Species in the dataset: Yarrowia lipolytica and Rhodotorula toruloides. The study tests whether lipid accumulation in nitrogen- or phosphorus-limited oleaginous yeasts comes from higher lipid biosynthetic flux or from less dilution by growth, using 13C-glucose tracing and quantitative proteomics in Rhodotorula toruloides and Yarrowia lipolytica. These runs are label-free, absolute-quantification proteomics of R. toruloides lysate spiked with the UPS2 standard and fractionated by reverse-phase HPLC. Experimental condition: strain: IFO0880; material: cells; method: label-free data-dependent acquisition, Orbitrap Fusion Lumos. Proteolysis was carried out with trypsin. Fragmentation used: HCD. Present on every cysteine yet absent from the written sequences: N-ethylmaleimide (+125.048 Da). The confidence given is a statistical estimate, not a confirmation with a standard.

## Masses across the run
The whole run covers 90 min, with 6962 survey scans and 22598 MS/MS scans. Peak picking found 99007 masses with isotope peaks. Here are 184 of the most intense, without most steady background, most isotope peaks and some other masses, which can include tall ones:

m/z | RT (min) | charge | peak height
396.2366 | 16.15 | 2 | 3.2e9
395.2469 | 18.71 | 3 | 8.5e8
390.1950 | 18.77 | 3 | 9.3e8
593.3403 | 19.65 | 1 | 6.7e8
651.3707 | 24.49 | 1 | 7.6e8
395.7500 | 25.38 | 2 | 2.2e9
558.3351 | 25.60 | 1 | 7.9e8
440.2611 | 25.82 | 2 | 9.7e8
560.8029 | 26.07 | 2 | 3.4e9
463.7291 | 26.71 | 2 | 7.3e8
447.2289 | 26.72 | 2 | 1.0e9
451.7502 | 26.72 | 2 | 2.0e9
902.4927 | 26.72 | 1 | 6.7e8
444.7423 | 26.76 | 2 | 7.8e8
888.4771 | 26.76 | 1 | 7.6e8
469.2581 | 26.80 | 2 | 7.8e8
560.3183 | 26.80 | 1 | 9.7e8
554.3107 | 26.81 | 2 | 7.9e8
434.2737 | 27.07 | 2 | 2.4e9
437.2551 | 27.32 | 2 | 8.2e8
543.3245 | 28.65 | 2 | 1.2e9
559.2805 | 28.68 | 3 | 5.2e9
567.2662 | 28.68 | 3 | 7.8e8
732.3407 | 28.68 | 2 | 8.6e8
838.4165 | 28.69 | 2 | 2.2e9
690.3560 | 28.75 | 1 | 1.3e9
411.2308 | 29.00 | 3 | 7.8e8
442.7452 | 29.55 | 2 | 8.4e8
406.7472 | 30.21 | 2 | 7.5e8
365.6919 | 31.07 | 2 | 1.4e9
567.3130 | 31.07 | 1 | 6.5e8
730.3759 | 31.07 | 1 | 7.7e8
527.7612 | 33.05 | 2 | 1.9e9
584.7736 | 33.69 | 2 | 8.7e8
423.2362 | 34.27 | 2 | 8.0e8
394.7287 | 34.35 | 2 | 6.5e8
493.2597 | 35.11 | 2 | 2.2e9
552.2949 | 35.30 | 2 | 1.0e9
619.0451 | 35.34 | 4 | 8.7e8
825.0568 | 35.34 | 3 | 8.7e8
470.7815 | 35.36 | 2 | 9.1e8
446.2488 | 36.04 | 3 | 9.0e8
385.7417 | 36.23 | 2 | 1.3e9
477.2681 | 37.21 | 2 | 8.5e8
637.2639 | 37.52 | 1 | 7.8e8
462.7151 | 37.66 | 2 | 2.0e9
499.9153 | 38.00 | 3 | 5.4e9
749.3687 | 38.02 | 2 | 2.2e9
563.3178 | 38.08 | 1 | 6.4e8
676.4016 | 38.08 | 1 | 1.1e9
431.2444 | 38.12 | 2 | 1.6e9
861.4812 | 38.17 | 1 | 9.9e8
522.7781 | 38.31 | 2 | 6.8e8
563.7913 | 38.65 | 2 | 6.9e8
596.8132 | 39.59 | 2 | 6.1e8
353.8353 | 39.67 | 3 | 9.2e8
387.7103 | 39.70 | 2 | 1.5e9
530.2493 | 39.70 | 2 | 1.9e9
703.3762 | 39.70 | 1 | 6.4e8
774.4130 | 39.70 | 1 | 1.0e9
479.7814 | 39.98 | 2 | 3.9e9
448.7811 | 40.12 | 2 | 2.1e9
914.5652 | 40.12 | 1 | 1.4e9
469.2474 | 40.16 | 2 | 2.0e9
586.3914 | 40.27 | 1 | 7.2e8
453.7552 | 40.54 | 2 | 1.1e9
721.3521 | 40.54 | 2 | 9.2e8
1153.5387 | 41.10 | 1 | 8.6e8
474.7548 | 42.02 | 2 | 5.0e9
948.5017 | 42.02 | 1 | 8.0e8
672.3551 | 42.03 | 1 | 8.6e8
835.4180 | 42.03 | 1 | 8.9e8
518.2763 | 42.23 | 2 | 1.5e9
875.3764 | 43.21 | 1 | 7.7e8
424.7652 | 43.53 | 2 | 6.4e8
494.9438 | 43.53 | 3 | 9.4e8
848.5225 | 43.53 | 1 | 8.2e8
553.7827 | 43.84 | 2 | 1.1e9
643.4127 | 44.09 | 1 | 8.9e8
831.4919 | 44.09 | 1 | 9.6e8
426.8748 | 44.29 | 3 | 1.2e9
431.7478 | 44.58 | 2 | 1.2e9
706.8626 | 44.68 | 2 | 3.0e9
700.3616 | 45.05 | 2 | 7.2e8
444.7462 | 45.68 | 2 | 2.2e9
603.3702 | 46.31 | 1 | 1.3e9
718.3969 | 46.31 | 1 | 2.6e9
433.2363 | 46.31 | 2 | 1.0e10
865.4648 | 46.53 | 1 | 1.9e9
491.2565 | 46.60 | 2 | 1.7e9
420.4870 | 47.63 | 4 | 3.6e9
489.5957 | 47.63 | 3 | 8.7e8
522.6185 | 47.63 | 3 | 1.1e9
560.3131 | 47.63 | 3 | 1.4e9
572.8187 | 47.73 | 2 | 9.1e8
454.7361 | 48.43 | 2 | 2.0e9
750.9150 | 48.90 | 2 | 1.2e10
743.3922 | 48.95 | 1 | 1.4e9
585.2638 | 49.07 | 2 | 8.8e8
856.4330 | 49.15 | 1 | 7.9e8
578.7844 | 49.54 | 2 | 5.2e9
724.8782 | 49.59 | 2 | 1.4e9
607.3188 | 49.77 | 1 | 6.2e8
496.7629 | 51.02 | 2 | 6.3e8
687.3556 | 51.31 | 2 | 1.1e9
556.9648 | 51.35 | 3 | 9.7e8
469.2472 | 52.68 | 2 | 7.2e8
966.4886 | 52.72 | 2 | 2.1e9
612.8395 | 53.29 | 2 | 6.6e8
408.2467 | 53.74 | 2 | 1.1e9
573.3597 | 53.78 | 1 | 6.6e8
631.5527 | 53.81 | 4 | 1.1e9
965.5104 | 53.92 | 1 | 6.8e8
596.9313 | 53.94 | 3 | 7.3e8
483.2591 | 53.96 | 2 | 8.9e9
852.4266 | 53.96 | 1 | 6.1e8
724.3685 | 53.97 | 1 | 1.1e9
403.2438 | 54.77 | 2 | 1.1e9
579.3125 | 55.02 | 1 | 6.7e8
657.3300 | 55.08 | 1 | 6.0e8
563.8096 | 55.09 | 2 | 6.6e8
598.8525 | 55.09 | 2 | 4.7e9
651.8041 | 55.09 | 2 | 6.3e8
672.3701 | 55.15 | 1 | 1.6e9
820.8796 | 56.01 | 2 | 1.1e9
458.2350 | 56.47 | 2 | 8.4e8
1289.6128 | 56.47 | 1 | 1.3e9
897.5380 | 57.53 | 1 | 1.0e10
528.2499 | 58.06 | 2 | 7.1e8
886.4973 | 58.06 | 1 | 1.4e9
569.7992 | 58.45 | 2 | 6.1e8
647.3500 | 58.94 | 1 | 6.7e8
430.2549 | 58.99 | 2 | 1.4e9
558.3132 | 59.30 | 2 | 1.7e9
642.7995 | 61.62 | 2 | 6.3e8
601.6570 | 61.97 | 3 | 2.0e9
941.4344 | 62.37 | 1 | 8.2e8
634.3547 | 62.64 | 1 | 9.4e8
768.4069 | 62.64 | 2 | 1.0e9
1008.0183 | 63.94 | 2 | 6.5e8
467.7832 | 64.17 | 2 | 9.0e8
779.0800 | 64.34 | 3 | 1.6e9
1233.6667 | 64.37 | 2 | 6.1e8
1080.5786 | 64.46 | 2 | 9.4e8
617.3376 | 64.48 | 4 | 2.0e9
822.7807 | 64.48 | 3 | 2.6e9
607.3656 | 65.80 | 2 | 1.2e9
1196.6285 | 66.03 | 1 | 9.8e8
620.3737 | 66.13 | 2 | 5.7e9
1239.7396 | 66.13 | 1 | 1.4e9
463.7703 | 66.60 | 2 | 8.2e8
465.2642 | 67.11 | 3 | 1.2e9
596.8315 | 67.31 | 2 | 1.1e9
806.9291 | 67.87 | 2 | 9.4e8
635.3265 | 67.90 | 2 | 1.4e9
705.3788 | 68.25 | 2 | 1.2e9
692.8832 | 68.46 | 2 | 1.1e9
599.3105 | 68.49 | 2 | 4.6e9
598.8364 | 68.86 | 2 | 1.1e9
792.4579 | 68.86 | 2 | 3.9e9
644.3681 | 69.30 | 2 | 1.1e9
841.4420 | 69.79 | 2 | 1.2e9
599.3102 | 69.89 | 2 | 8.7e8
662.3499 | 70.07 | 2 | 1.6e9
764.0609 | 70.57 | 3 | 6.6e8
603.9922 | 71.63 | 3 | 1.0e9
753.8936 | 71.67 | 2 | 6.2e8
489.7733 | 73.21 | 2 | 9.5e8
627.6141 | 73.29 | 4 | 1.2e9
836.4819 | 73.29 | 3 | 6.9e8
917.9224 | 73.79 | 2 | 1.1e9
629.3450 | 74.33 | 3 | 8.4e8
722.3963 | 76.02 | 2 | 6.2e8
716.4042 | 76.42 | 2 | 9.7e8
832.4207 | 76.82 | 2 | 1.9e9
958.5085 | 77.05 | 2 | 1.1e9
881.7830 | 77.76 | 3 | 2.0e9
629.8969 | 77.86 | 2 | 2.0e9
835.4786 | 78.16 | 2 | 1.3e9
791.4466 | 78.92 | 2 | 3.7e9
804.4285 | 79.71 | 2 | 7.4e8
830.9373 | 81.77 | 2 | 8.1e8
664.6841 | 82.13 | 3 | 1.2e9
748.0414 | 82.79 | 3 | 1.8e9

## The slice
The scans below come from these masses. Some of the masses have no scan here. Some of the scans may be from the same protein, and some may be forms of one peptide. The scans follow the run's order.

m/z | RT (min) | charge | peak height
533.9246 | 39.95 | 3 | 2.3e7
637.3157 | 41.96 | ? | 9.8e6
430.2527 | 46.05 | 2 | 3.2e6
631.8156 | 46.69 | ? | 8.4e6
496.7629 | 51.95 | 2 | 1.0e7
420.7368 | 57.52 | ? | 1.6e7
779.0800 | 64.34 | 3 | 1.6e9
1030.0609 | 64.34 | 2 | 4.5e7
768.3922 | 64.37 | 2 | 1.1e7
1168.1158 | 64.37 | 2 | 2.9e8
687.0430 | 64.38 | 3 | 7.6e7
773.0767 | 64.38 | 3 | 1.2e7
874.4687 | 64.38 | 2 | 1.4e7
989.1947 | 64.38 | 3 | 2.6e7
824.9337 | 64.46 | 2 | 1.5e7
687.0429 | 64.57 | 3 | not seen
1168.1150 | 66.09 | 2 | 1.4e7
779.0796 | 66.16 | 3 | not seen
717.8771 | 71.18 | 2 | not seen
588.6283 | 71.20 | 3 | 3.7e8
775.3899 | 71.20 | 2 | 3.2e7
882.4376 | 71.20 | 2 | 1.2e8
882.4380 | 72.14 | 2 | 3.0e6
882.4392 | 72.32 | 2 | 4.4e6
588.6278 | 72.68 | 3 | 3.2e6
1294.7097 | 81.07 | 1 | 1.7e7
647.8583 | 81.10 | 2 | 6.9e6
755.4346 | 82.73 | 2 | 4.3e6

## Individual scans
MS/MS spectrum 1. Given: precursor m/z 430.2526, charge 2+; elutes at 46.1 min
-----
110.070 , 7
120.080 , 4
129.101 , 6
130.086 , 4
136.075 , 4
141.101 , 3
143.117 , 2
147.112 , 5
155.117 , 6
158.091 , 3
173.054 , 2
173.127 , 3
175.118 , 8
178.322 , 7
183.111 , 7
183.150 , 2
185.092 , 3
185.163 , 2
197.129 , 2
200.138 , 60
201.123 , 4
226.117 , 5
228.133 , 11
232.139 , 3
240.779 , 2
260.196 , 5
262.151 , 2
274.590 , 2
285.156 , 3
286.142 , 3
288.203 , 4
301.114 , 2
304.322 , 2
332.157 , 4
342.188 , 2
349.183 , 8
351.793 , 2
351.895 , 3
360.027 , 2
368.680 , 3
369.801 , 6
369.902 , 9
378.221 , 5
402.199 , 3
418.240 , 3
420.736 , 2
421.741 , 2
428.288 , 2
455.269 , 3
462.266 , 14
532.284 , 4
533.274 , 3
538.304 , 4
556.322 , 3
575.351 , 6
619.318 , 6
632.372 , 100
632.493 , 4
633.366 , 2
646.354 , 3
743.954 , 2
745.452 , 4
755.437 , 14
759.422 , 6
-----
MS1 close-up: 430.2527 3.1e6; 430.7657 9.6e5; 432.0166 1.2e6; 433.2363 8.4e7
Matched peaks: y1-NH3 158.091 | internal LS-CO 173.127 | y1 175.118 | internal LS-H2O 183.111 | a2 200.138 | internal LS 201.123 | b2 228.133 | y2 262.151 | b3 285.156 | y3-NH3 332.157 | y3 349.183 | prec-NH3++ 421.741 | y4 462.266 | y5 575.351 | y6 632.372 | y7 745.452
Matches:
1. NIGLLSSR [secure]

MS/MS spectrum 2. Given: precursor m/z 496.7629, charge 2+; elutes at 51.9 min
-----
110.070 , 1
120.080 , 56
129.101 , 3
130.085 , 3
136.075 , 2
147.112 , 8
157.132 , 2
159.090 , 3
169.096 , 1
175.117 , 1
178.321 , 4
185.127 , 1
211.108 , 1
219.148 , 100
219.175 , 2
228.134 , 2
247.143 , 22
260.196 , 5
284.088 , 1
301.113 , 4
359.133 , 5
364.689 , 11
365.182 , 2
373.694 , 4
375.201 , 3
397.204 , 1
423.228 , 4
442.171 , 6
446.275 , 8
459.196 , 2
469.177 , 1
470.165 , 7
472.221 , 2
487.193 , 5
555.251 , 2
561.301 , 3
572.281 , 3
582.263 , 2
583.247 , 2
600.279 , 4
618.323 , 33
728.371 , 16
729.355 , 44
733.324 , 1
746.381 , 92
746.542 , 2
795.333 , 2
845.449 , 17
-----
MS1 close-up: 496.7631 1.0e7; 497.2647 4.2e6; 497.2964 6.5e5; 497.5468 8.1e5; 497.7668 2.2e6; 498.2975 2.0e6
Matched peaks: imm(F) 120.080 | y1-H2O 129.101 | y1-NH3 130.085 | y1 147.112 | imm(W) 159.090 | a2 219.148 | internal VQ 228.134 | b2 247.143 | y2 260.196 | internal QGD 301.113 | internal GDW 359.133 | y6-H2O++ 364.689 | y6-NH3++ 365.182 | y6++ 373.694 | b3 375.201 | y7++ 423.228 | y3 446.275 | internal GDWI 472.221 | internal QGDW 487.193 | y4 561.301 | y5 618.323 | y6-H2O 728.371 | y6-NH3 729.355 | b6 733.324 | y6 746.381 | y7 845.449
Matches:
1. FVQGDWIK [secure]

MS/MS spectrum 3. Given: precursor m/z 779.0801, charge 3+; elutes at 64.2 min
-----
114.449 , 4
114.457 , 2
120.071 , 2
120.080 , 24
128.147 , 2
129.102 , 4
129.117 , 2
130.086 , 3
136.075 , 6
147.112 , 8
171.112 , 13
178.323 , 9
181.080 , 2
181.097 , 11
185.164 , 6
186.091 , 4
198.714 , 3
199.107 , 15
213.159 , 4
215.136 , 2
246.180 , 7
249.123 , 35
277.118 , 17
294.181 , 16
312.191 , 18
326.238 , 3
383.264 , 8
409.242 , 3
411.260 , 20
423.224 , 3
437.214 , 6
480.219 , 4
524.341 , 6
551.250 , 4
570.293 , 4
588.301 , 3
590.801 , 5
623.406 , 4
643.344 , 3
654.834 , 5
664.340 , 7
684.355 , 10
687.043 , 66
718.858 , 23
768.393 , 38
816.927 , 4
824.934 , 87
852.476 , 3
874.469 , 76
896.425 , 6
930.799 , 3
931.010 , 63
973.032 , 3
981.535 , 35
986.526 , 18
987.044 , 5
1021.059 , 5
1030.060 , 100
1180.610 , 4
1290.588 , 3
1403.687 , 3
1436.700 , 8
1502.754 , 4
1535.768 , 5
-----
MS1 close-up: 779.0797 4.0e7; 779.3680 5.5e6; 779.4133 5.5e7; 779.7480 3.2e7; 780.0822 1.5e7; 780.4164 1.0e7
Matched peaks: imm(F) 120.080 | y1-H2O 129.102 | y1-NH3 130.086 | imm(Y) 136.075 | y1 147.112 | internal PT-CO 171.112 | internal PT-H2O 181.097 | internal LV-CO 185.164 | internal PT 199.107 | internal LV 213.159 | y2 246.180 | a2 249.123 | b2 277.118 | internal PTL-H2O 294.181 | internal PTL 312.191 | y3 409.242 | internal PTLV 411.260 | internal PTLVI 524.341 | b5-H2O 570.293 | b5 588.301 | y11++ 590.801 | y12++ 654.834 | y6 684.355 | y19+++ 687.043 | y13++ 718.858 | y14++ 768.393 | y15++ 824.934 | y16++ 874.469 | y17++ 931.010 | y18++ 981.535 | y19-H2O++ 1021.059 | y19++ 1030.060 | y13 1436.700 | y14 1535.768
Matches:
1. FEPTLVIVQQGARPDSSTYVK [secure]

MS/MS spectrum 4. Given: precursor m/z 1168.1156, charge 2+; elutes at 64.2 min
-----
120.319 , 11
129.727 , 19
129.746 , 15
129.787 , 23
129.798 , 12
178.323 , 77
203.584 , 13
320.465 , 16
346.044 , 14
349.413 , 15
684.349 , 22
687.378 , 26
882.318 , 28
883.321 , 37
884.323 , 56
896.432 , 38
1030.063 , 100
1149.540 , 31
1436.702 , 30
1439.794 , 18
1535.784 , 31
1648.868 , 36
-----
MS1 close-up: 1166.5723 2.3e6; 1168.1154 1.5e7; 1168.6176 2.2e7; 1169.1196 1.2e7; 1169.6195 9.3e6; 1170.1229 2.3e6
Same neutral mass as scan 3, in a different charge state and at about the same time. Recurring here: scan 3's y6, y13, y14 and y19++.
Matched peaks: y6 684.349 | b6 687.378 | y8 896.432 | y19++ 1030.063 | y13 1436.702 | b13 1439.794 | y14 1535.784 | y15 1648.868
Matches:
1. FEPTLVIVQQGARPDSSTYVK [probable]

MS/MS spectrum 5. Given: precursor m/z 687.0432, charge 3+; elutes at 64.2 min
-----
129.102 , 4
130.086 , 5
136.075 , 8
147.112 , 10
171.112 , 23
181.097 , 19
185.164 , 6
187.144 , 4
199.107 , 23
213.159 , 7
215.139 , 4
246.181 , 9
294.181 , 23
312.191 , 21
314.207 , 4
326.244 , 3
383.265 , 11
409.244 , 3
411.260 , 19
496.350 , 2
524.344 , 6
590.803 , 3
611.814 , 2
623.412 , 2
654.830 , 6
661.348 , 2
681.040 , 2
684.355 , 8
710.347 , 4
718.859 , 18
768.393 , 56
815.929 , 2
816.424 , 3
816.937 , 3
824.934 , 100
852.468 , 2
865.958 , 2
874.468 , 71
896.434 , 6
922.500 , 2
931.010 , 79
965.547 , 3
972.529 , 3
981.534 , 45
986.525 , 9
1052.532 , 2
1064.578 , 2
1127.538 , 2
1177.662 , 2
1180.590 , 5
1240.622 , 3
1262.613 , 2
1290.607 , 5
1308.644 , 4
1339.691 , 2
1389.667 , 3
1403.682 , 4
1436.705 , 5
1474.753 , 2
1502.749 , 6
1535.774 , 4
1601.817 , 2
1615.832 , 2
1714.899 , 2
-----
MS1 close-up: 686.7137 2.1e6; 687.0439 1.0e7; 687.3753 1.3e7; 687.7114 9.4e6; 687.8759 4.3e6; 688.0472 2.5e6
Against scan 4, this peptide measures about 276.11 Da lighter. The two peak together, so the shorter may have broken off the longer in the ion source. The peaks in common include that scan's y6, y8, y13 and y14. Moved by the same mass: scan 4's b6 to 411.260 (b4 here).
Matched peaks: y1-H2O 129.102 | y1-NH3 130.086 | imm(Y) 136.075 | y1 147.112 | a2 171.112 | b2-H2O 181.097 | internal LV-CO 185.164 | internal TL-CO 187.144 | b2 199.107 | internal LV 213.159 | internal TL 215.139 | y2 246.181 | b3-H2O 294.181 | b3 312.191 | internal TLV 314.207 | internal LVI 326.244 | a4 383.265 | y3 409.244 | b4 411.260 | a5 496.350 | b5 524.344 | y11++ 590.803 | b6 623.412 | y12++ 654.830 | prec-H2O+++ 681.040 | y6 684.355 | y13-NH3++ 710.347 | y13++ 718.859 | y14++ 768.393 | y15-H2O++ 815.929 | y15-NH3++ 816.424 | b16-H2O++ 816.937 | y15++ 824.934 | y16-NH3++ 865.958 | y16++ 874.468 | y8 896.434 | y17-NH3++ 922.500 | y17++ 931.010 | y18-H2O++ 972.529 | y18++ 981.534 | y9 1052.532 | y11 1180.590 | y12 1308.644 | y13 1436.705 | y14 1535.774
Matches:
1. PTLVIVQQGARPDSSTYVK [secure]

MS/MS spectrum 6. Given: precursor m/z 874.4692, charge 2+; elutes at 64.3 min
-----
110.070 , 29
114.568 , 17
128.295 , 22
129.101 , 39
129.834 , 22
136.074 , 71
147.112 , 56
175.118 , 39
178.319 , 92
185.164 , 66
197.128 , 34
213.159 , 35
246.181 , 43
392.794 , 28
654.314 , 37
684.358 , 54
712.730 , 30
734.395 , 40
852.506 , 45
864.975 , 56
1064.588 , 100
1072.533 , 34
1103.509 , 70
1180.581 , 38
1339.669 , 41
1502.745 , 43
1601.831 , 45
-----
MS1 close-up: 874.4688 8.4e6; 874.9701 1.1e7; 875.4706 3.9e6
Relative to scan 5, this peptide measures about 311.18 Da lighter. The two peak together, so the shorter may have broken off the longer in the ion source. The peaks in common include scan 5's y1, y2, y6 and y11. Moved by the same mass: that scan's b5 to 213.159 (b2 here).
Matched peaks: y1-H2O 129.101 | imm(Y) 136.074 | y1 147.112 | a2 185.164 | b2 213.159 | y2 246.181 | y6 684.358 | b8 852.506 | b10 1064.588 | y11 1180.581 | b14 1502.745 | b15 1601.831
Matches:
1. VIVQQGARPDSSTYVK [probable]

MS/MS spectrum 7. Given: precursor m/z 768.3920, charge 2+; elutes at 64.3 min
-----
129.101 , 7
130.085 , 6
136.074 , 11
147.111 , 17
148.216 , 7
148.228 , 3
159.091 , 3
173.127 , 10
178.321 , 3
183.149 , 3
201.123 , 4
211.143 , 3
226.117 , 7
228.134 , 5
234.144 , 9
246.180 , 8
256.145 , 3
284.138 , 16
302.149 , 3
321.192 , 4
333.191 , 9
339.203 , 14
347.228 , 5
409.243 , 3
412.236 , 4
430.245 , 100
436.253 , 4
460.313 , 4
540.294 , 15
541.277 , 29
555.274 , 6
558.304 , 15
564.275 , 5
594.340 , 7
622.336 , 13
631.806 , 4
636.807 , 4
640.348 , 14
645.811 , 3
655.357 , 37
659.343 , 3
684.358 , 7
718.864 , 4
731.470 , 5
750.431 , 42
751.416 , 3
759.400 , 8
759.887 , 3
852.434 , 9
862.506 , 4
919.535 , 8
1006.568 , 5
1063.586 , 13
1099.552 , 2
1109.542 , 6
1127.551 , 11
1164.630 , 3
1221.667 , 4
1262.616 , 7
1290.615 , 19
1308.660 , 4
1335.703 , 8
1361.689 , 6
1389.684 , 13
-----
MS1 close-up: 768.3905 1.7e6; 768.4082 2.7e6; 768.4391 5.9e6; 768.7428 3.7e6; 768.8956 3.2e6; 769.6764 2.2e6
Compared with scan 6, the neutral mass is about 212.15 Da lighter. The two peak together, so the shorter may have broken off the longer in the ion source. Recurring here: scan 6's y1, y2 and y6. Moved by the same mass: scan 6's b8 to 640.348 (b6 here), b10 to 852.434 (b8 here), b14 to 1290.615 (b12 here), b15 to 1389.684 (b13 here).
Matched peaks: y1-H2O 129.101 | y1-NH3 130.085 | imm(Y) 136.074 | y1 147.111 | b2 228.134 | y2 246.180 | y3 409.243 | b11-H2O++ 555.274 | b11++ 564.275 | b6-H2O 622.336 | b12-H2O++ 636.807 | b6 640.348 | b12++ 645.811 | y6 684.358 | y13++ 718.864 | prec-H2O++ 759.400 | prec-NH3++ 759.887 | b8 852.434 | a11 1099.552 | b11-H2O 1109.542 | b11 1127.551 | a12 1262.616 | b12 1290.615 | y12 1308.660 | a13 1361.689 | b13 1389.684
Matches:
1. VQQGARPDSSTYVK [secure]

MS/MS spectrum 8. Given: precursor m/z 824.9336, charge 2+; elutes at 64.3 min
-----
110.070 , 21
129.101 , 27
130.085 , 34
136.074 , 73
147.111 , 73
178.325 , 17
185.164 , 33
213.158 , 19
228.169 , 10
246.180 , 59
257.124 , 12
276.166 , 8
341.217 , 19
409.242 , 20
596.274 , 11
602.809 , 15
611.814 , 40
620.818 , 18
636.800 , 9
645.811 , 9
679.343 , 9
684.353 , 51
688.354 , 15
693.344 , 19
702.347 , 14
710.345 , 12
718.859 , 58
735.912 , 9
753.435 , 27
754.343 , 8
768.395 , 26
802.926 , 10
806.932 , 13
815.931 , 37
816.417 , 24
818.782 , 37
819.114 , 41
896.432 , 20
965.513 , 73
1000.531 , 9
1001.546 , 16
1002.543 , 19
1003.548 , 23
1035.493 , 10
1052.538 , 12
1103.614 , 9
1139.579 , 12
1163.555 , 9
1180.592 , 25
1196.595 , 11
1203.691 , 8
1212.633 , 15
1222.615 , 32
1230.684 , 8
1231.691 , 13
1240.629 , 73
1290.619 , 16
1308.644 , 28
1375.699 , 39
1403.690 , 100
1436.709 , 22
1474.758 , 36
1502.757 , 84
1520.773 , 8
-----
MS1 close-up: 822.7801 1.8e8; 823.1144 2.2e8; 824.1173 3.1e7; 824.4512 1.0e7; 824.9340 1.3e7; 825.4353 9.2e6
Against scan 6, this peptide measures about 99.07 Da lighter. Shared peaks include that scan's y1, y2, y6 and y11. Moved by the same mass: that scan's b8 to 753.435 (b7 here), b10 to 965.513 (b9 here), b14 to 1403.690 (b13 here), b15 to 1502.757 (b14 here).
Matched peaks: y1-H2O 129.101 | y1-NH3 130.085 | imm(Y) 136.074 | y1 147.111 | a2 185.164 | b2 213.158 | y2-H2O 228.169 | y2 246.180 | internal QQ 257.124 | b3 341.217 | y3 409.242 | b12-H2O++ 611.814 | b12++ 620.818 | y6 684.353 | b13-H2O++ 693.344 | b13++ 702.347 | y13-NH3++ 710.345 | y13++ 718.859 | b7 753.435 | y14++ 768.395 | prec-H2O++ 815.931 | prec-NH3++ 816.417 | y8 896.432 | b9 965.513 | y9-NH3 1035.493 | b10 1052.538 | b11 1139.579 | y11-NH3 1163.555 | y11 1180.592 | a12 1212.633 | b12-H2O 1222.615 | b12 1240.629 | y12 1308.644 | a13 1375.699 | b13 1403.690 | y13 1436.709 | a14 1474.758 | b14 1502.757
Matches:
1. IVQQGARPDSSTYVK [secure]

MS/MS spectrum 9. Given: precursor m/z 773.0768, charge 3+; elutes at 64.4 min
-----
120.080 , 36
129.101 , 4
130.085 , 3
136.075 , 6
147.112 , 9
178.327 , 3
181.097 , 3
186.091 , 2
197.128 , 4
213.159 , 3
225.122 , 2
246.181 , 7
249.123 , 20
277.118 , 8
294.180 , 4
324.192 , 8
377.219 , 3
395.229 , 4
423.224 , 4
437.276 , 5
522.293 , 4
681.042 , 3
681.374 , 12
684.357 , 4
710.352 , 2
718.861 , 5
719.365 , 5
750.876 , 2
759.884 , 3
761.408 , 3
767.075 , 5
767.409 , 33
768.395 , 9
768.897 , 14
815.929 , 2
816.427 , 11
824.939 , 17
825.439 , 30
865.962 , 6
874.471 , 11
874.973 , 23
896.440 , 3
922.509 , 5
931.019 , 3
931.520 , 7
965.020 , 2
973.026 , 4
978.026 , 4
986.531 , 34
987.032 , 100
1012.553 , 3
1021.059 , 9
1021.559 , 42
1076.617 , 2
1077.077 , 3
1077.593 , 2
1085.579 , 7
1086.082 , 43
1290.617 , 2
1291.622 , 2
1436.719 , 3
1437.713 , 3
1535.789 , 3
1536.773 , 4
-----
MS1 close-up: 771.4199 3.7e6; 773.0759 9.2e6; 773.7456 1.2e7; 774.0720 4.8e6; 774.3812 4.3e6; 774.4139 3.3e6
Compared with scan 4, the neutral mass is about 18.01 Da lighter. Recurring here: that scan's y6, y8, y13 and y14. Moved by the same mass, divided by the ion's charge: that scan's y19++ to 1021.059.
Matched peaks: imm(F) 120.080 | y1-H2O 129.101 | y1-NH3 130.085 | imm(Y) 136.075 | y1 147.112 | y2 246.181 | a2 249.123 | b2 277.118 | internal PT(-h2o)L 294.180 | internal EPT(-h2o)L 423.224 | y19+++ 681.042 | y6 684.357 | y13-NH3++ 710.352 | y13++ 718.861 | y13++ iso1 719.365 | y14-NH3++ 759.884 | prec-H2O+++ 767.075 | prec-NH3+++ 767.409 | y14++ 768.395 | y14++ iso1 768.897 | y15-H2O++ 815.929 | y15-NH3++ 816.427 | y15++ 824.939 | y15++ iso1 825.439 | y16-NH3++ 865.962 | y16++ 874.471 | y16++ iso1 874.973 | y8 896.440 | y17-NH3++ 922.509 | y17++ 931.019 | y19-NH3++ 1012.553 | y19++ 1021.059 | y20-NH3++ 1077.077 | y20++ 1085.579 | y12-NH3 1291.622 | y13 1436.719 | y13 iso1 1437.713 | y14 1535.789
Matches:
1. FEPT(-h2o)LVIVQQGARPDSSTYVK [probable]

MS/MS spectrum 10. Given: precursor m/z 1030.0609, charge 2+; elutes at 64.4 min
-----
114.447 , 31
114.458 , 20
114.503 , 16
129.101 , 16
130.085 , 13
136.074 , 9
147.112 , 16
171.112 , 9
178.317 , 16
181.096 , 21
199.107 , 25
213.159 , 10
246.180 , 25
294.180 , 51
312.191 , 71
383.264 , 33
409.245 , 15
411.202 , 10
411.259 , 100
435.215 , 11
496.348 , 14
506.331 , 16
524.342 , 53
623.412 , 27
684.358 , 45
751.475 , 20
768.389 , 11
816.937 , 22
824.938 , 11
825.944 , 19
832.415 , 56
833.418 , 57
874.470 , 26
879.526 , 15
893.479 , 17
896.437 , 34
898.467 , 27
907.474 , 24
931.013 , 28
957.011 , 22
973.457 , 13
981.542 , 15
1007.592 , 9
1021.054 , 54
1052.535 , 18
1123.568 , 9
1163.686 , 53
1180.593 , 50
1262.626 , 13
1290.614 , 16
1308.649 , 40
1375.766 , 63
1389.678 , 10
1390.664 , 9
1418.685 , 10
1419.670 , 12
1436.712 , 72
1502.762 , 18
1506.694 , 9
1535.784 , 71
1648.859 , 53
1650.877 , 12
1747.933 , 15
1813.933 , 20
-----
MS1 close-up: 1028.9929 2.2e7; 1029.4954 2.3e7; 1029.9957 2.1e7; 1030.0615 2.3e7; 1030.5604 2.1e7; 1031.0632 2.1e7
The same neutral mass as scan 5, at another charge and at about the same time. The peaks in common include that scan's y12, y13, y14, y14++, y15++, y16++, y17++ and y18++.
Matched peaks: y1-H2O 129.101 | y1-NH3 130.085 | imm(Y) 136.074 | y1 147.112 | a2 171.112 | b2-H2O 181.096 | b2 199.107 | internal LV 213.159 | y2 246.180 | b3-H2O 294.180 | b3 312.191 | a4 383.264 | y3 409.245 | b4 411.259 | a5 496.348 | b5-H2O 506.331 | b5 524.342 | b6 623.412 | y6 684.358 | b7 751.475 | y14++ 768.389 | b16-H2O++ 816.937 | y15++ 824.938 | b16++ 825.944 | y16++ 874.470 | b8 879.526 | y8 896.437 | b17-H2O++ 898.467 | b17++ 907.474 | y17++ 931.013 | b18++ 957.011 | y18++ 981.542 | b10 1007.592 | prec-H2O++ 1021.054 | y9 1052.535 | y10 1123.568 | b11 1163.686 | y11 1180.593 | y12 1308.649 | b13 1375.766 | y13-H2O 1418.685 | y13-NH3 1419.670 | y13 1436.712 | y14 1535.784 | y15 1648.859 | b16 1650.877 | y16 1747.933 | b17 1813.933
Matches:
1. PTLVIVQQGARPDSSTYVK [secure]

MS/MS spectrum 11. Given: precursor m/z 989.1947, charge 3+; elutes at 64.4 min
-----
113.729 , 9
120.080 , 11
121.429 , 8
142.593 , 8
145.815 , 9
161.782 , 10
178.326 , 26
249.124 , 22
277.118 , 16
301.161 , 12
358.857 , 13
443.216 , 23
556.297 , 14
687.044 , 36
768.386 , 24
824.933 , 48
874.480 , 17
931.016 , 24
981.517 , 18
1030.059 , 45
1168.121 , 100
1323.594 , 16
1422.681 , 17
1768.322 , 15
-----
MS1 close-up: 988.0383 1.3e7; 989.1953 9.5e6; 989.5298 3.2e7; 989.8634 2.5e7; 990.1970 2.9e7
Matched peaks: imm(F) 120.080 | internal FE-CO 249.124 | internal FE 277.118 | y14++ 768.386 | y15++ 824.933 | y16++ 874.480 | y17++ 931.016 | y18++ 981.517 | y19++ 1030.059 | y21++ 1168.121
Matches:
1. ARFPRFEPTLVIVQQGARPDSSTYVK picked at isotope +3 [favoured]

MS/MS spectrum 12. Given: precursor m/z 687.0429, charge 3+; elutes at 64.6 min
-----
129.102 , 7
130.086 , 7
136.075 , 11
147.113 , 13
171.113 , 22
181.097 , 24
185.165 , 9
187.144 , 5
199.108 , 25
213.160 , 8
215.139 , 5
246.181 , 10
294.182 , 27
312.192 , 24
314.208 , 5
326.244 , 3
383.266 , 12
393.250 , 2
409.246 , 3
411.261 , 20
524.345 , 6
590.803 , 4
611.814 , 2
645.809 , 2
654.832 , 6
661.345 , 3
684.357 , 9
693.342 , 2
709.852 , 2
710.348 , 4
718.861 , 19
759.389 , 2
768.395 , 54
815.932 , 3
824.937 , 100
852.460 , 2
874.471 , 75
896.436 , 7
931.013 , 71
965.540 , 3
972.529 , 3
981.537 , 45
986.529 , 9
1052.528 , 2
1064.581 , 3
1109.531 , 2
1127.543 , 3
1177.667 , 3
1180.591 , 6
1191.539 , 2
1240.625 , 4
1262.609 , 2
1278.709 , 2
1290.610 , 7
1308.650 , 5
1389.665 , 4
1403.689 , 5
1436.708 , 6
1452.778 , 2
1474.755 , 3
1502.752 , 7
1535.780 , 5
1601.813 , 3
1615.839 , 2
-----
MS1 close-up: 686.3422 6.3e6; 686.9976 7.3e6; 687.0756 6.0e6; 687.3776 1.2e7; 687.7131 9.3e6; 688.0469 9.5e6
The same neutral mass as scan 10, in a different charge state and at about the same time. Shared peaks include scan 10's y12, y13, y14, y14++, y15++, y16++, y17++ and y18++.
Matched peaks: y1-H2O 129.102 | y1-NH3 130.086 | imm(Y) 136.075 | y1 147.113 | a2 171.113 | b2-H2O 181.097 | internal LV-CO 185.165 | internal TL-CO 187.144 | b2 199.108 | internal LV 213.160 | internal TL 215.139 | y2 246.181 | b3-H2O 294.182 | b3 312.192 | internal TLV 314.208 | internal LVI 326.244 | a4 383.266 | b4-H2O 393.250 | y3 409.246 | b4 411.261 | b5 524.345 | y11++ 590.803 | y12++ 654.832 | y6 684.357 | y13-H2O++ 709.852 | y13-NH3++ 710.348 | y13++ 718.861 | y14-H2O++ 759.389 | y14++ 768.395 | y15-H2O++ 815.932 | y15++ 824.937 | y16++ 874.471 | y8 896.436 | y17++ 931.013 | y18-H2O++ 972.529 | y18++ 981.537 | y9 1052.528 | y11 1180.591 | y12 1308.650 | y13 1436.708 | y14 1535.780
Matches:
1. PTLVIVQQGARPDSSTYVK [secure]

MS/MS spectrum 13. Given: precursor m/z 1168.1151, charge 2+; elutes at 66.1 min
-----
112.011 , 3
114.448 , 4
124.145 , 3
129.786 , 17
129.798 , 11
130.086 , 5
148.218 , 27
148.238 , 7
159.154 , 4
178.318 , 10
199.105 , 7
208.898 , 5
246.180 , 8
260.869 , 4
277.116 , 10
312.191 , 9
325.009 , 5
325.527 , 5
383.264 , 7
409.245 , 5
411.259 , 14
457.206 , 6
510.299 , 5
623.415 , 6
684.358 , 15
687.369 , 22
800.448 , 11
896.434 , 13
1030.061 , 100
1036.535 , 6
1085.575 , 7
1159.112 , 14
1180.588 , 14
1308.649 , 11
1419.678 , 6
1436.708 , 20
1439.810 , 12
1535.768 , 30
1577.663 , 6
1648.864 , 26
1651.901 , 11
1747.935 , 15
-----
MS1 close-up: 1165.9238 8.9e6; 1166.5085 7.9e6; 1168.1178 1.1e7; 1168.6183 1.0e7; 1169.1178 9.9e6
The same precursor as scan 4, but 2 min later. Recurring here: scan 4's b6, b13, y6, y8, y13, y14, y15 and y19++.
Matched peaks: y1-NH3 130.086 | y2 246.180 | b2 277.116 | internal PTL 312.191 | y3 409.245 | internal PTLV 411.259 | b4-H2O 457.206 | y4 510.299 | internal PTLVIV 623.415 | y6 684.358 | b6 687.369 | b7 800.448 | y8 896.434 | y19++ 1030.061 | b19-H2O++ 1036.535 | y20-H2O++ 1085.575 | prec-H2O++ 1159.112 | y11 1180.588 | y12 1308.649 | y13-NH3 1419.678 | y13 1436.708 | b13 1439.810 | y14 1535.768 | y15 1648.864 | b15 1651.901 | y16 1747.935
Matches:
1. FEPTLVIVQQGARPDSSTYVK [secure]

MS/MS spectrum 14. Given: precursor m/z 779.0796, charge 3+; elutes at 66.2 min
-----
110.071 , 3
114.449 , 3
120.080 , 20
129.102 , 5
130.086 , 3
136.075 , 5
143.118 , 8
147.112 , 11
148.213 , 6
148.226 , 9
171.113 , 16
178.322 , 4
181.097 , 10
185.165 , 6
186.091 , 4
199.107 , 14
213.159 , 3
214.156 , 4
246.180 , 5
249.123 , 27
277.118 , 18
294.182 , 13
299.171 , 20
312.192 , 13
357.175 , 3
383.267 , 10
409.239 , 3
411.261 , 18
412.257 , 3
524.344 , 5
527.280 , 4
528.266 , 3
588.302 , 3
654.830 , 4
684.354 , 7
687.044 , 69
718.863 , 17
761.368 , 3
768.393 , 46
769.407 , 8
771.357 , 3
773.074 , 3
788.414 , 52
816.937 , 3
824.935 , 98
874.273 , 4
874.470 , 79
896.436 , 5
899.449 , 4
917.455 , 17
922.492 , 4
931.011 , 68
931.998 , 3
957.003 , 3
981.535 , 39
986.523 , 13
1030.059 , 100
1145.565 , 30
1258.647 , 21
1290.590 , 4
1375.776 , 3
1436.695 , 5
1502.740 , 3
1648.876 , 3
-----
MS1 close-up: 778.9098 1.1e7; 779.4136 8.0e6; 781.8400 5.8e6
Same neutral mass as scan 4, in a different charge state, but 2 min later. The peaks in common include that scan's y6, y8, y15 and y19++.
Matched peaks: imm(F) 120.080 | y1-H2O 129.102 | y1-NH3 130.086 | imm(Y) 136.075 | y1 147.112 | internal PT-CO 171.113 | internal PT-H2O 181.097 | internal LV-CO 185.165 | internal PT 199.107 | internal LV 213.159 | y2 246.180 | a2 249.123 | b2 277.118 | internal PTL-H2O 294.182 | internal PTL 312.192 | y3 409.239 | internal PTLV 411.261 | internal PTLVI 524.344 | b5 588.302 | y12++ 654.830 | y6 684.354 | y19+++ 687.044 | y13++ 718.863 | y14++ 768.393 | prec-H2O+++ 773.074 | y15++ 824.935 | y16++ 874.470 | y8 896.436 | y17-NH3++ 922.492 | y17++ 931.011 | y18++ 981.535 | y19++ 1030.059 | y15 1648.876
Matches:
1. FEPTLVIVQQGARPDSSTYVK [secure]

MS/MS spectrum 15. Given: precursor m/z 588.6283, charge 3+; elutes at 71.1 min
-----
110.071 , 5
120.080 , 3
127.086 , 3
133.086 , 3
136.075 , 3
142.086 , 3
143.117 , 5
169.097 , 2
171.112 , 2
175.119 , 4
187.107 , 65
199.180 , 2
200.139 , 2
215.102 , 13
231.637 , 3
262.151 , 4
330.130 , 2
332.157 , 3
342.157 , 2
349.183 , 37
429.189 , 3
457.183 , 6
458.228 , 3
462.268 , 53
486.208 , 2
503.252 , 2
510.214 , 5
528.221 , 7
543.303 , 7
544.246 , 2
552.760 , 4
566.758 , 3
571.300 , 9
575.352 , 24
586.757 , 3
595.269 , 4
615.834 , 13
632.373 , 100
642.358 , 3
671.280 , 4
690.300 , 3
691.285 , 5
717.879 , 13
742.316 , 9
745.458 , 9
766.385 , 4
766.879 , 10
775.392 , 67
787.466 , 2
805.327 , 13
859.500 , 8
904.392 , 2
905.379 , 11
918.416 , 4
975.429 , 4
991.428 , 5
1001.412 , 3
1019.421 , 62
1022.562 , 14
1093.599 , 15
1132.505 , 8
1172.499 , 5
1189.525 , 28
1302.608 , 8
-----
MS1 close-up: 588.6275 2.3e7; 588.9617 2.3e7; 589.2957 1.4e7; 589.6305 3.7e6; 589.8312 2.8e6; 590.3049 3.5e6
Relative to scan 1, this peptide measures about 904.37 Da heavier. The peaks in common include scan 1's y1, y2, y3, y4, y5, y6 and y7. Shifted by that mass: that scan's b2 to 1132.505 (b10 here), b3 to 1189.525 (b11 here).
Matched peaks: imm(H) 110.071 | imm(F) 120.080 | imm(Y) 136.075 | internal IG-CO 143.117 | internal IG 171.112 | y1 175.119 | a2 187.107 | b2 215.102 | y4++ 231.637 | y2 262.151 | b3 330.130 | y3-NH3 332.157 | internal GFH 342.157 | y3 349.183 | internal DGFH 457.183 | y4 462.268 | internal HAYN 486.208 | b9++ 510.214 | b10++ 566.758 | y5 575.352 | b11-NH3++ 586.757 | b11++ 595.269 | y11++ 615.834 | y6 632.373 | b6 671.280 | y13++ 717.879 | b7 742.316 | y7 745.458 | y14-H2O++ 766.385 | y14-NH3++ 766.879 | y14++ 775.392 | y8 859.500 | b8 905.379 | a9 991.428 | b9-H2O 1001.412 | b9 1019.421 | y9 1022.562 | y10 1093.599 | b10 1132.505 | b11-NH3 1172.499 | b11 1189.525 | b12 1302.608
Matches:
1. DVDGFHAYNIGLLSSR [secure]

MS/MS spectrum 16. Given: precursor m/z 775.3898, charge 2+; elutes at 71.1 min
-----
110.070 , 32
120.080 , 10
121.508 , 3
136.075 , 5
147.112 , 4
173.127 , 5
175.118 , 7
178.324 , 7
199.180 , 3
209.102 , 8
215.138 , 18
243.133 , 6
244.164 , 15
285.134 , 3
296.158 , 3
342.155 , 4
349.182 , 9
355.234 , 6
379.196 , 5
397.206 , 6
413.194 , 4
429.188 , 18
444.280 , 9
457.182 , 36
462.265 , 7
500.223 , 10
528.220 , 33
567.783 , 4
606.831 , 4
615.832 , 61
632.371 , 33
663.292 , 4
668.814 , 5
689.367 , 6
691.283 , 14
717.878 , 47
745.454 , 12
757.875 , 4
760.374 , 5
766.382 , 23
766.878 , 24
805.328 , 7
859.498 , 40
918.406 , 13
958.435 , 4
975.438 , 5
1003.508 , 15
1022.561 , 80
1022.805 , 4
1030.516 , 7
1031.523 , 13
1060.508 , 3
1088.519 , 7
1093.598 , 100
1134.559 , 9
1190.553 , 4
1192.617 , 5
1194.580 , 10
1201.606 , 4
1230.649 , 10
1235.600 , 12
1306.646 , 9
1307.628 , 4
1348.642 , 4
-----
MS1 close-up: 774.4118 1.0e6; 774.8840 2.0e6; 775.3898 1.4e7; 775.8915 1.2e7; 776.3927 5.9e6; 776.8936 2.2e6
Compared with scan 15, the neutral mass is about 214.10 Da lighter. The two peak together, so the shorter may have broken off the longer in the ion source. Recurring here: scan 15's y4, y6, y7, y8, y9, y10, y11++ and y13++. Shifted by that mass: scan 15's b6 to 457.182 (b4 here), b7 to 528.220 (b5 here), b8 to 691.283 (b6 here), b9 to 805.328 (b7 here), b10 to 918.406 (b8 here).
Matched peaks: imm(H) 110.070 | imm(F) 120.080 | imm(Y) 136.075 | y1 175.118 | internal HA 209.102 | internal FH 285.134 | internal GFH 342.155 | y3 349.182 | internal GFHA 413.194 | a4 429.188 | b4 457.182 | y4 462.265 | a5 500.223 | b5 528.220 | y11-H2O++ 606.831 | y11++ 615.832 | y6 632.371 | a6 663.292 | y12++ 689.367 | b6 691.283 | y13++ 717.878 | y7 745.454 | prec-H2O++ 766.382 | prec-NH3++ 766.878 | b7 805.328 | y8 859.498 | b8 918.406 | b9 975.438 | y9 1022.561 | b10 1088.519 | y10 1093.598 | b11 1201.606 | y11 1230.649
Matches:
1. DGFHAYNIGLLSSR [secure]

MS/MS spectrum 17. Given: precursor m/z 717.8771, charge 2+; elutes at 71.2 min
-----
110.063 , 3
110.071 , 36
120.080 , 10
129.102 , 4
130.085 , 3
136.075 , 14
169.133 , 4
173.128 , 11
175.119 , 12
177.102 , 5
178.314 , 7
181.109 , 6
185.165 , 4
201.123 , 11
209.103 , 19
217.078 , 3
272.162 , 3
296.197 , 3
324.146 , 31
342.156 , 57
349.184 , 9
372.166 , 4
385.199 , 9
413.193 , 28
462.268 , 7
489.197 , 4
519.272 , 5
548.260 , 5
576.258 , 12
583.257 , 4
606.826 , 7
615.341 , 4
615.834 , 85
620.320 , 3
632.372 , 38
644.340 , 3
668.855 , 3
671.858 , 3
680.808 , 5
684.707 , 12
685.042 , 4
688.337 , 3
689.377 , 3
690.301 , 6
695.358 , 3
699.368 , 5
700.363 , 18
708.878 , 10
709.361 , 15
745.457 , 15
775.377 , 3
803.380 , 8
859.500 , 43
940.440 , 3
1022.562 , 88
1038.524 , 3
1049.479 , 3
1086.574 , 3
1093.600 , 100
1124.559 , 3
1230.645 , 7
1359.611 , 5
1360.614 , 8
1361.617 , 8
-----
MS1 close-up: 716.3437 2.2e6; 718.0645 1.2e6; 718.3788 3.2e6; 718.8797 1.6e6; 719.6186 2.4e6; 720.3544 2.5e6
Compared with scan 16, this peptide measures about 115.03 Da lighter. The peaks in common include that scan's y3, y4, y6, y7, y8, y9, y10 and y11++. Moved by the same mass: scan 16's b4 to 342.156 (b3 here), b5 to 413.193 (b4 here), b6 to 576.258 (b5 here), b7 to 690.301 (b6 here), b8 to 803.380 (b7 here).
Matched peaks: imm(H) 110.071 | imm(F) 120.080 | imm(Y) 136.075 | internal LS-CO 173.128 | y1 175.119 | a2 177.102 | internal HA-CO 181.109 | internal LS 201.123 | internal HA 209.103 | b3-H2O 324.146 | b3 342.156 | y3 349.184 | internal HAY 372.166 | a4 385.199 | b4 413.193 | y4 462.268 | a5 548.260 | b5 576.258 | y11-H2O++ 606.826 | y6-NH3 615.341 | y11++ 615.834 | y6 632.372 | b6 690.301 | prec-H2O++ 708.878 | prec-NH3++ 709.361 | y7 745.457 | b7 803.380 | y8 859.500 | y9 1022.562 | b10 1086.574 | y10 1093.600
Matches:
1. GFHAYNIGLLSSR [secure]

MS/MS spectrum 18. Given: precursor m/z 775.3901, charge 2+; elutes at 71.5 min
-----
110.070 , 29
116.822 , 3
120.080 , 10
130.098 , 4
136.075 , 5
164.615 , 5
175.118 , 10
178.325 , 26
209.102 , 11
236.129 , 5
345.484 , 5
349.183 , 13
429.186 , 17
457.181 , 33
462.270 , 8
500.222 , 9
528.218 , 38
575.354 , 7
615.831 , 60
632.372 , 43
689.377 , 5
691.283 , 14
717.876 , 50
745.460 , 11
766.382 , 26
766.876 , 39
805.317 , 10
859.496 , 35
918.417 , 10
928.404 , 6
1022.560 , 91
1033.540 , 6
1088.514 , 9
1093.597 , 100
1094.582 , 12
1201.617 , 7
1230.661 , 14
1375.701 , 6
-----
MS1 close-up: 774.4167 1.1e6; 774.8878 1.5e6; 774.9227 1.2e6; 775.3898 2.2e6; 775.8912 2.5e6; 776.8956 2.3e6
The same precursor as scan 16 and at about the same time. The peaks in common include scan 16's y7, y8, y9, y10, y11, y11++, y12++ and y13++.
Matched peaks: imm(H) 110.070 | imm(F) 120.080 | imm(Y) 136.075 | y1 175.118 | internal HA 209.102 | y3 349.183 | a4 429.186 | b4 457.181 | y4 462.270 | a5 500.222 | b5 528.218 | y5 575.354 | y11++ 615.831 | y6 632.372 | y12++ 689.377 | b6 691.283 | y13++ 717.876 | y7 745.460 | prec-H2O++ 766.382 | prec-NH3++ 766.876 | b7 805.317 | y8 859.496 | b8 918.417 | y9 1022.560 | b10 1088.514 | y10 1093.597 | b11 1201.617 | y11 1230.661
Matches:
1. DGFHAYNIGLLSSR [secure]

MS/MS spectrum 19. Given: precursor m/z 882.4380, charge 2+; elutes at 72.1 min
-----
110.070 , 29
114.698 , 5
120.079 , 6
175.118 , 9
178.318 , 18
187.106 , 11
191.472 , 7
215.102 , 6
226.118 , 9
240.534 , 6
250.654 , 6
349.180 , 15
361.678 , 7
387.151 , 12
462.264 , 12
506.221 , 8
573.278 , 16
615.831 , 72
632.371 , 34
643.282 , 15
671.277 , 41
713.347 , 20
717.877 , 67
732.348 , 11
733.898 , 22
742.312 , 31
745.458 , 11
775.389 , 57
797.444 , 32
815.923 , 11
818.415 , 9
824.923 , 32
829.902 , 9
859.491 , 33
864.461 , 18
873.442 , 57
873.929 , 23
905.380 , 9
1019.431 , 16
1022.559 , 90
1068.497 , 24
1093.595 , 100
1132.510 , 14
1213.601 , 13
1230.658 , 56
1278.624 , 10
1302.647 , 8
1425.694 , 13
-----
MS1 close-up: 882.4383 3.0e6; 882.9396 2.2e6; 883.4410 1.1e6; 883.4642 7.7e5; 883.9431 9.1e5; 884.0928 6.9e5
The same neutral mass as scan 15, at another charge. Shared peaks include that scan's y6, y7, y8, y9, y10, y11++, y13++ and y14++.
Matched peaks: imm(H) 110.070 | imm(F) 120.079 | y1 175.118 | a2 187.106 | b2 215.102 | y3 349.180 | b4 387.151 | y4 462.264 | y11++ 615.831 | y6 632.371 | a6 643.282 | b6 671.277 | y13++ 717.877 | b7 742.312 | y7 745.458 | y14++ 775.389 | y15-H2O++ 815.923 | y15++ 824.923 | y8 859.491 | prec-H2O++ 873.442 | prec-NH3++ 873.929 | b8 905.380 | b9 1019.431 | y9 1022.559 | y10 1093.595 | b10 1132.510 | y11 1230.658
Matches:
1. DVDGFHAYNIGLLSSR [secure]

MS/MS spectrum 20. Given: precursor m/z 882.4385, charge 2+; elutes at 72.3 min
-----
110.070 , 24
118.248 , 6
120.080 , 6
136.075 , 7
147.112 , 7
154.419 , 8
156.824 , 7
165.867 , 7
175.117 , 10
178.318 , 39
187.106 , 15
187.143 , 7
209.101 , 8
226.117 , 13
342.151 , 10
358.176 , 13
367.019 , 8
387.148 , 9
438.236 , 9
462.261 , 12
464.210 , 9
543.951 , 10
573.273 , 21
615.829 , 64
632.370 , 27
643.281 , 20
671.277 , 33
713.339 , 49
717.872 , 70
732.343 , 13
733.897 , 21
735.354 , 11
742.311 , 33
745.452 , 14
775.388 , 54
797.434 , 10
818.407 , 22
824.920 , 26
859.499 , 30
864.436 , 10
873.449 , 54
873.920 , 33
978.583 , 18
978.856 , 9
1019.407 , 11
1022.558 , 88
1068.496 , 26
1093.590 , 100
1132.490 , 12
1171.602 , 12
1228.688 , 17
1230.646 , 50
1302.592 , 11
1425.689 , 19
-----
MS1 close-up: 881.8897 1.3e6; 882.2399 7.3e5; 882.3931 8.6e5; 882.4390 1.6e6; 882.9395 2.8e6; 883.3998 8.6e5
Same neutral mass as scan 15, in a different charge state. The peaks in common include that scan's y6, y7, y8, y9, y10, y11++, y13++ and y14++.
Matched peaks: imm(H) 110.070 | imm(F) 120.080 | imm(Y) 136.075 | y1 175.117 | a2 187.106 | internal HA 209.101 | internal GFH 342.151 | b4 387.148 | y4 462.261 | y11++ 615.829 | y6 632.370 | b12-NH3++ 643.281 | b6 671.277 | y13++ 717.872 | b7 742.311 | y7 745.452 | y14++ 775.388 | y15++ 824.920 | y8 859.499 | prec-NH3++ 873.920 | b9 1019.407 | y9 1022.558 | y10 1093.590 | b10 1132.490 | y11 1230.646 | b12 1302.592
Matches:
1. DVDGFHAYNIGLLSSR [secure]

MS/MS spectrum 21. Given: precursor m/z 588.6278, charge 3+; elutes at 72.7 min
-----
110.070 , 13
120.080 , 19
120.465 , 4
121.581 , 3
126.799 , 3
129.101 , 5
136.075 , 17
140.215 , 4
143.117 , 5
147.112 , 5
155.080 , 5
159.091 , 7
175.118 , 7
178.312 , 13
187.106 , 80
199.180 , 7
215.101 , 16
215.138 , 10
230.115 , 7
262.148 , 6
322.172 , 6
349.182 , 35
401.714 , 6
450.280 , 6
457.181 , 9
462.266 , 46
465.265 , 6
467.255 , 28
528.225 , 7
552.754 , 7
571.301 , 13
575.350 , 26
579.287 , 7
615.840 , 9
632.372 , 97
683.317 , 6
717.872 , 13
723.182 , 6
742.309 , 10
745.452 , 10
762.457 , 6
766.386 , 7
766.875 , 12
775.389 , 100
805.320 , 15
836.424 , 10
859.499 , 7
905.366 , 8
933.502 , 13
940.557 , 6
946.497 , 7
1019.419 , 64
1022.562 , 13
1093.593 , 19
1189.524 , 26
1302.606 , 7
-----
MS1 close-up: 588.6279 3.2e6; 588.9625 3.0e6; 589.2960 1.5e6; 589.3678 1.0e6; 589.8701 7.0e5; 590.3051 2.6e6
Same neutral mass as scan 19, in a different charge state. Recurring here: scan 19's y6, y7, y8, y9, y10, y11++, y13++ and y14++.
Matched peaks: imm(H) 110.070 | imm(F) 120.080 | imm(Y) 136.075 | y1 175.118 | a2 187.106 | b2 215.101 | y2 262.148 | y3 349.182 | internal DGFH 457.181 | y4 462.266 | y5 575.350 | y11++ 615.840 | y6 632.372 | y13++ 717.872 | b7 742.309 | y7 745.452 | y14-H2O++ 766.386 | y14-NH3++ 766.875 | y14++ 775.389 | y8 859.499 | b8 905.366 | b9 1019.419 | y9 1022.562 | y10 1093.593 | b11 1189.524 | b12 1302.606
Matches:
1. DVDGFHAYNIGLLSSR [secure]

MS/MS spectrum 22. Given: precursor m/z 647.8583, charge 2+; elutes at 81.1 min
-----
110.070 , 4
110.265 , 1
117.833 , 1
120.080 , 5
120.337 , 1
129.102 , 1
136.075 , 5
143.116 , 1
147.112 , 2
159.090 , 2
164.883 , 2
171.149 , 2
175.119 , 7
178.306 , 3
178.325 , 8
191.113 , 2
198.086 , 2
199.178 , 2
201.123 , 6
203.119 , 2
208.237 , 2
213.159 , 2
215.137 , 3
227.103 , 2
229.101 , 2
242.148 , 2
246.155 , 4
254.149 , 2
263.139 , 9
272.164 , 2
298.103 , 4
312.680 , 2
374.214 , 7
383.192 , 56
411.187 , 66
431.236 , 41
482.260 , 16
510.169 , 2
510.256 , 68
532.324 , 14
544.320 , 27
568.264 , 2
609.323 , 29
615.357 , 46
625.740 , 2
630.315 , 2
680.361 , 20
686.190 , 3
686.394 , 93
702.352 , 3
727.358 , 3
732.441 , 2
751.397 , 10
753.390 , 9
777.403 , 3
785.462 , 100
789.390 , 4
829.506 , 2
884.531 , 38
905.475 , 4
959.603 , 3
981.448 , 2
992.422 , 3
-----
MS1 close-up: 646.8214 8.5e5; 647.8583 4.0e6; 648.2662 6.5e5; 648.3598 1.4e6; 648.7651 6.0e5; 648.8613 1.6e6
Matched peaks: y1 175.119 | internal IV 213.159 | internal VAA 242.148 | y2 246.155 | b3 298.103 | y3 374.214 | a4 383.192 | b4 411.187 | y4 431.236 | a5 482.260 | b5 510.256 | y5 544.320 | b6 609.323 | y6 615.357 | b7 680.361 | y7 686.394 | b8 751.397 | y8 785.462 | y9 884.531
Matches:
1. (pyro)-QADIVVAAIGQAR [secure]

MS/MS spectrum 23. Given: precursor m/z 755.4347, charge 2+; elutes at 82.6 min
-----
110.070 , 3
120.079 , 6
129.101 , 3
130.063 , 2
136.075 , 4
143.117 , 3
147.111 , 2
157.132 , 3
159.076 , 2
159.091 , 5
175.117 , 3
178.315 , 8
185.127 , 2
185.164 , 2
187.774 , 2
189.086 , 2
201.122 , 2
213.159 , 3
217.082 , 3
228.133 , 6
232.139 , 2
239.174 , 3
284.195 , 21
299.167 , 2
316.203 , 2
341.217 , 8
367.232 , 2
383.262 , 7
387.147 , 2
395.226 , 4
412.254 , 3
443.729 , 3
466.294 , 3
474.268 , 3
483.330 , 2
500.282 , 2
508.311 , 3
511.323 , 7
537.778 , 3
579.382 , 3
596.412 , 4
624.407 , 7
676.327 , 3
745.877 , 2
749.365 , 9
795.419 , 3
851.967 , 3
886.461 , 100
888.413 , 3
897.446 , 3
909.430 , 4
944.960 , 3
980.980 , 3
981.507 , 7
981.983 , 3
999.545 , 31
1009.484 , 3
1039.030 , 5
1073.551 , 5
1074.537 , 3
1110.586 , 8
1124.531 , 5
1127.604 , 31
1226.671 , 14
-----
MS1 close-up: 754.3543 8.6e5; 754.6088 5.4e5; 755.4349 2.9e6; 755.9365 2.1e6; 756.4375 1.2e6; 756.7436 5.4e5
Matched peaks: a2 143.117 | y1 175.117 | internal IV-CO 185.164 | internal LS 201.122 | internal IV 213.159 | internal VQ 228.133 | y2 232.139 | b3 284.195 | internal IVQ 341.217 | b4 383.262 | y8++ 443.729 | y4 474.268 | a5 483.330 | y9++ 500.282 | b5 511.323 | a6 596.412 | b6 624.407 | y6 676.327 | y8 886.461 | y9 999.545 | y10-NH3 1110.586 | y10 1127.604 | y11 1226.671
Matches:
1. GIIVQLPLSDEIGR [secure]

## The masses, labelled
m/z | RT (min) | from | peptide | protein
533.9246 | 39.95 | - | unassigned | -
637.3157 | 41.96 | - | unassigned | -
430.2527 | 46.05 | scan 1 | NIGLLSSR | C-1-tetrahydrofolate synthase, cytoplasmic (A0A2T0A717)
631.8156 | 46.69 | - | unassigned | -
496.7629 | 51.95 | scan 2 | FVQGDWIK | C-1-tetrahydrofolate synthase, cytoplasmic (A0A2T0A717)
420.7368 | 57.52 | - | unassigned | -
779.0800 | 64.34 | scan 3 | FEPTLVIVQQGARPDSSTYVK | C-1-tetrahydrofolate synthase, cytoplasmic (A0A2T0A717)
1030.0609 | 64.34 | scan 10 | PTLVIVQQGARPDSSTYVK | C-1-tetrahydrofolate synthase, cytoplasmic (A0A2T0A717)
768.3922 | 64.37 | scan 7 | VQQGARPDSSTYVK | C-1-tetrahydrofolate synthase, cytoplasmic (A0A2T0A717)
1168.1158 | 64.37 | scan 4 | FEPTLVIVQQGARPDSSTYVK | C-1-tetrahydrofolate synthase, cytoplasmic (A0A2T0A717)
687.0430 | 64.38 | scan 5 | PTLVIVQQGARPDSSTYVK | C-1-tetrahydrofolate synthase, cytoplasmic (A0A2T0A717)
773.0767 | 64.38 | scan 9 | FEPT(-h2o)LVIVQQGARPDSSTYVK | C-1-tetrahydrofolate synthase, cytoplasmic (A0A2T0A717)
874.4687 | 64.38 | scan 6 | VIVQQGARPDSSTYVK | C-1-tetrahydrofolate synthase, cytoplasmic (A0A2T0A717)
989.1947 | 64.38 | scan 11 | ARFPRFEPTLVIVQQGARPDSSTYVK picked at isotope +3 (uncertain) | C-1-tetrahydrofolate synthase, cytoplasmic (A0A2T0A717), if the peptide is right
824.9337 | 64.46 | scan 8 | IVQQGARPDSSTYVK | C-1-tetrahydrofolate synthase, cytoplasmic (A0A2T0A717)
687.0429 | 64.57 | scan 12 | PTLVIVQQGARPDSSTYVK | C-1-tetrahydrofolate synthase, cytoplasmic (A0A2T0A717)
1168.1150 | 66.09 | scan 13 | FEPTLVIVQQGARPDSSTYVK | C-1-tetrahydrofolate synthase, cytoplasmic (A0A2T0A717)
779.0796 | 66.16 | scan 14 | FEPTLVIVQQGARPDSSTYVK | C-1-tetrahydrofolate synthase, cytoplasmic (A0A2T0A717)
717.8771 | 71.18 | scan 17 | GFHAYNIGLLSSR | C-1-tetrahydrofolate synthase, cytoplasmic (A0A2T0A717)
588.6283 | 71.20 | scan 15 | DVDGFHAYNIGLLSSR | C-1-tetrahydrofolate synthase, cytoplasmic (A0A2T0A717)
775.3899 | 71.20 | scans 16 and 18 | DGFHAYNIGLLSSR | C-1-tetrahydrofolate synthase, cytoplasmic (A0A2T0A717)
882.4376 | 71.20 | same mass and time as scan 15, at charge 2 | DVDGFHAYNIGLLSSR | C-1-tetrahydrofolate synthase, cytoplasmic (A0A2T0A717)
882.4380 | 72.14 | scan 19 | DVDGFHAYNIGLLSSR | C-1-tetrahydrofolate synthase, cytoplasmic (A0A2T0A717)
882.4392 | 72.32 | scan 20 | DVDGFHAYNIGLLSSR | C-1-tetrahydrofolate synthase, cytoplasmic (A0A2T0A717)
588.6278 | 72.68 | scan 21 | DVDGFHAYNIGLLSSR | C-1-tetrahydrofolate synthase, cytoplasmic (A0A2T0A717)
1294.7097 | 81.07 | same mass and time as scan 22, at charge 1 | (pyro)-QADIVVAAIGQAR | C-1-tetrahydrofolate synthase, cytoplasmic (A0A2T0A717)
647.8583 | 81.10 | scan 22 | (pyro)-QADIVVAAIGQAR | C-1-tetrahydrofolate synthase, cytoplasmic (A0A2T0A717)
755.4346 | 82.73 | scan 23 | GIIVQLPLSDEIGR | C-1-tetrahydrofolate synthase, cytoplasmic (A0A2T0A717)

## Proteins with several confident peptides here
- Scans 1, 2, 3, 4, 5, 6, 7, 8, 9, 10, 12, 13, 14, 15, 16, 17, 18, 19, 20, 21, 22 and 23: 12 peptides of C-1-tetrahydrofolate synthase, cytoplasmic (AAT19DRAFT_15366, A0A2T0A717). These scans cover residues 100-120, 165-178, 193-208 and 278-298 of its 1010 residues. Scan 11 may belong here too.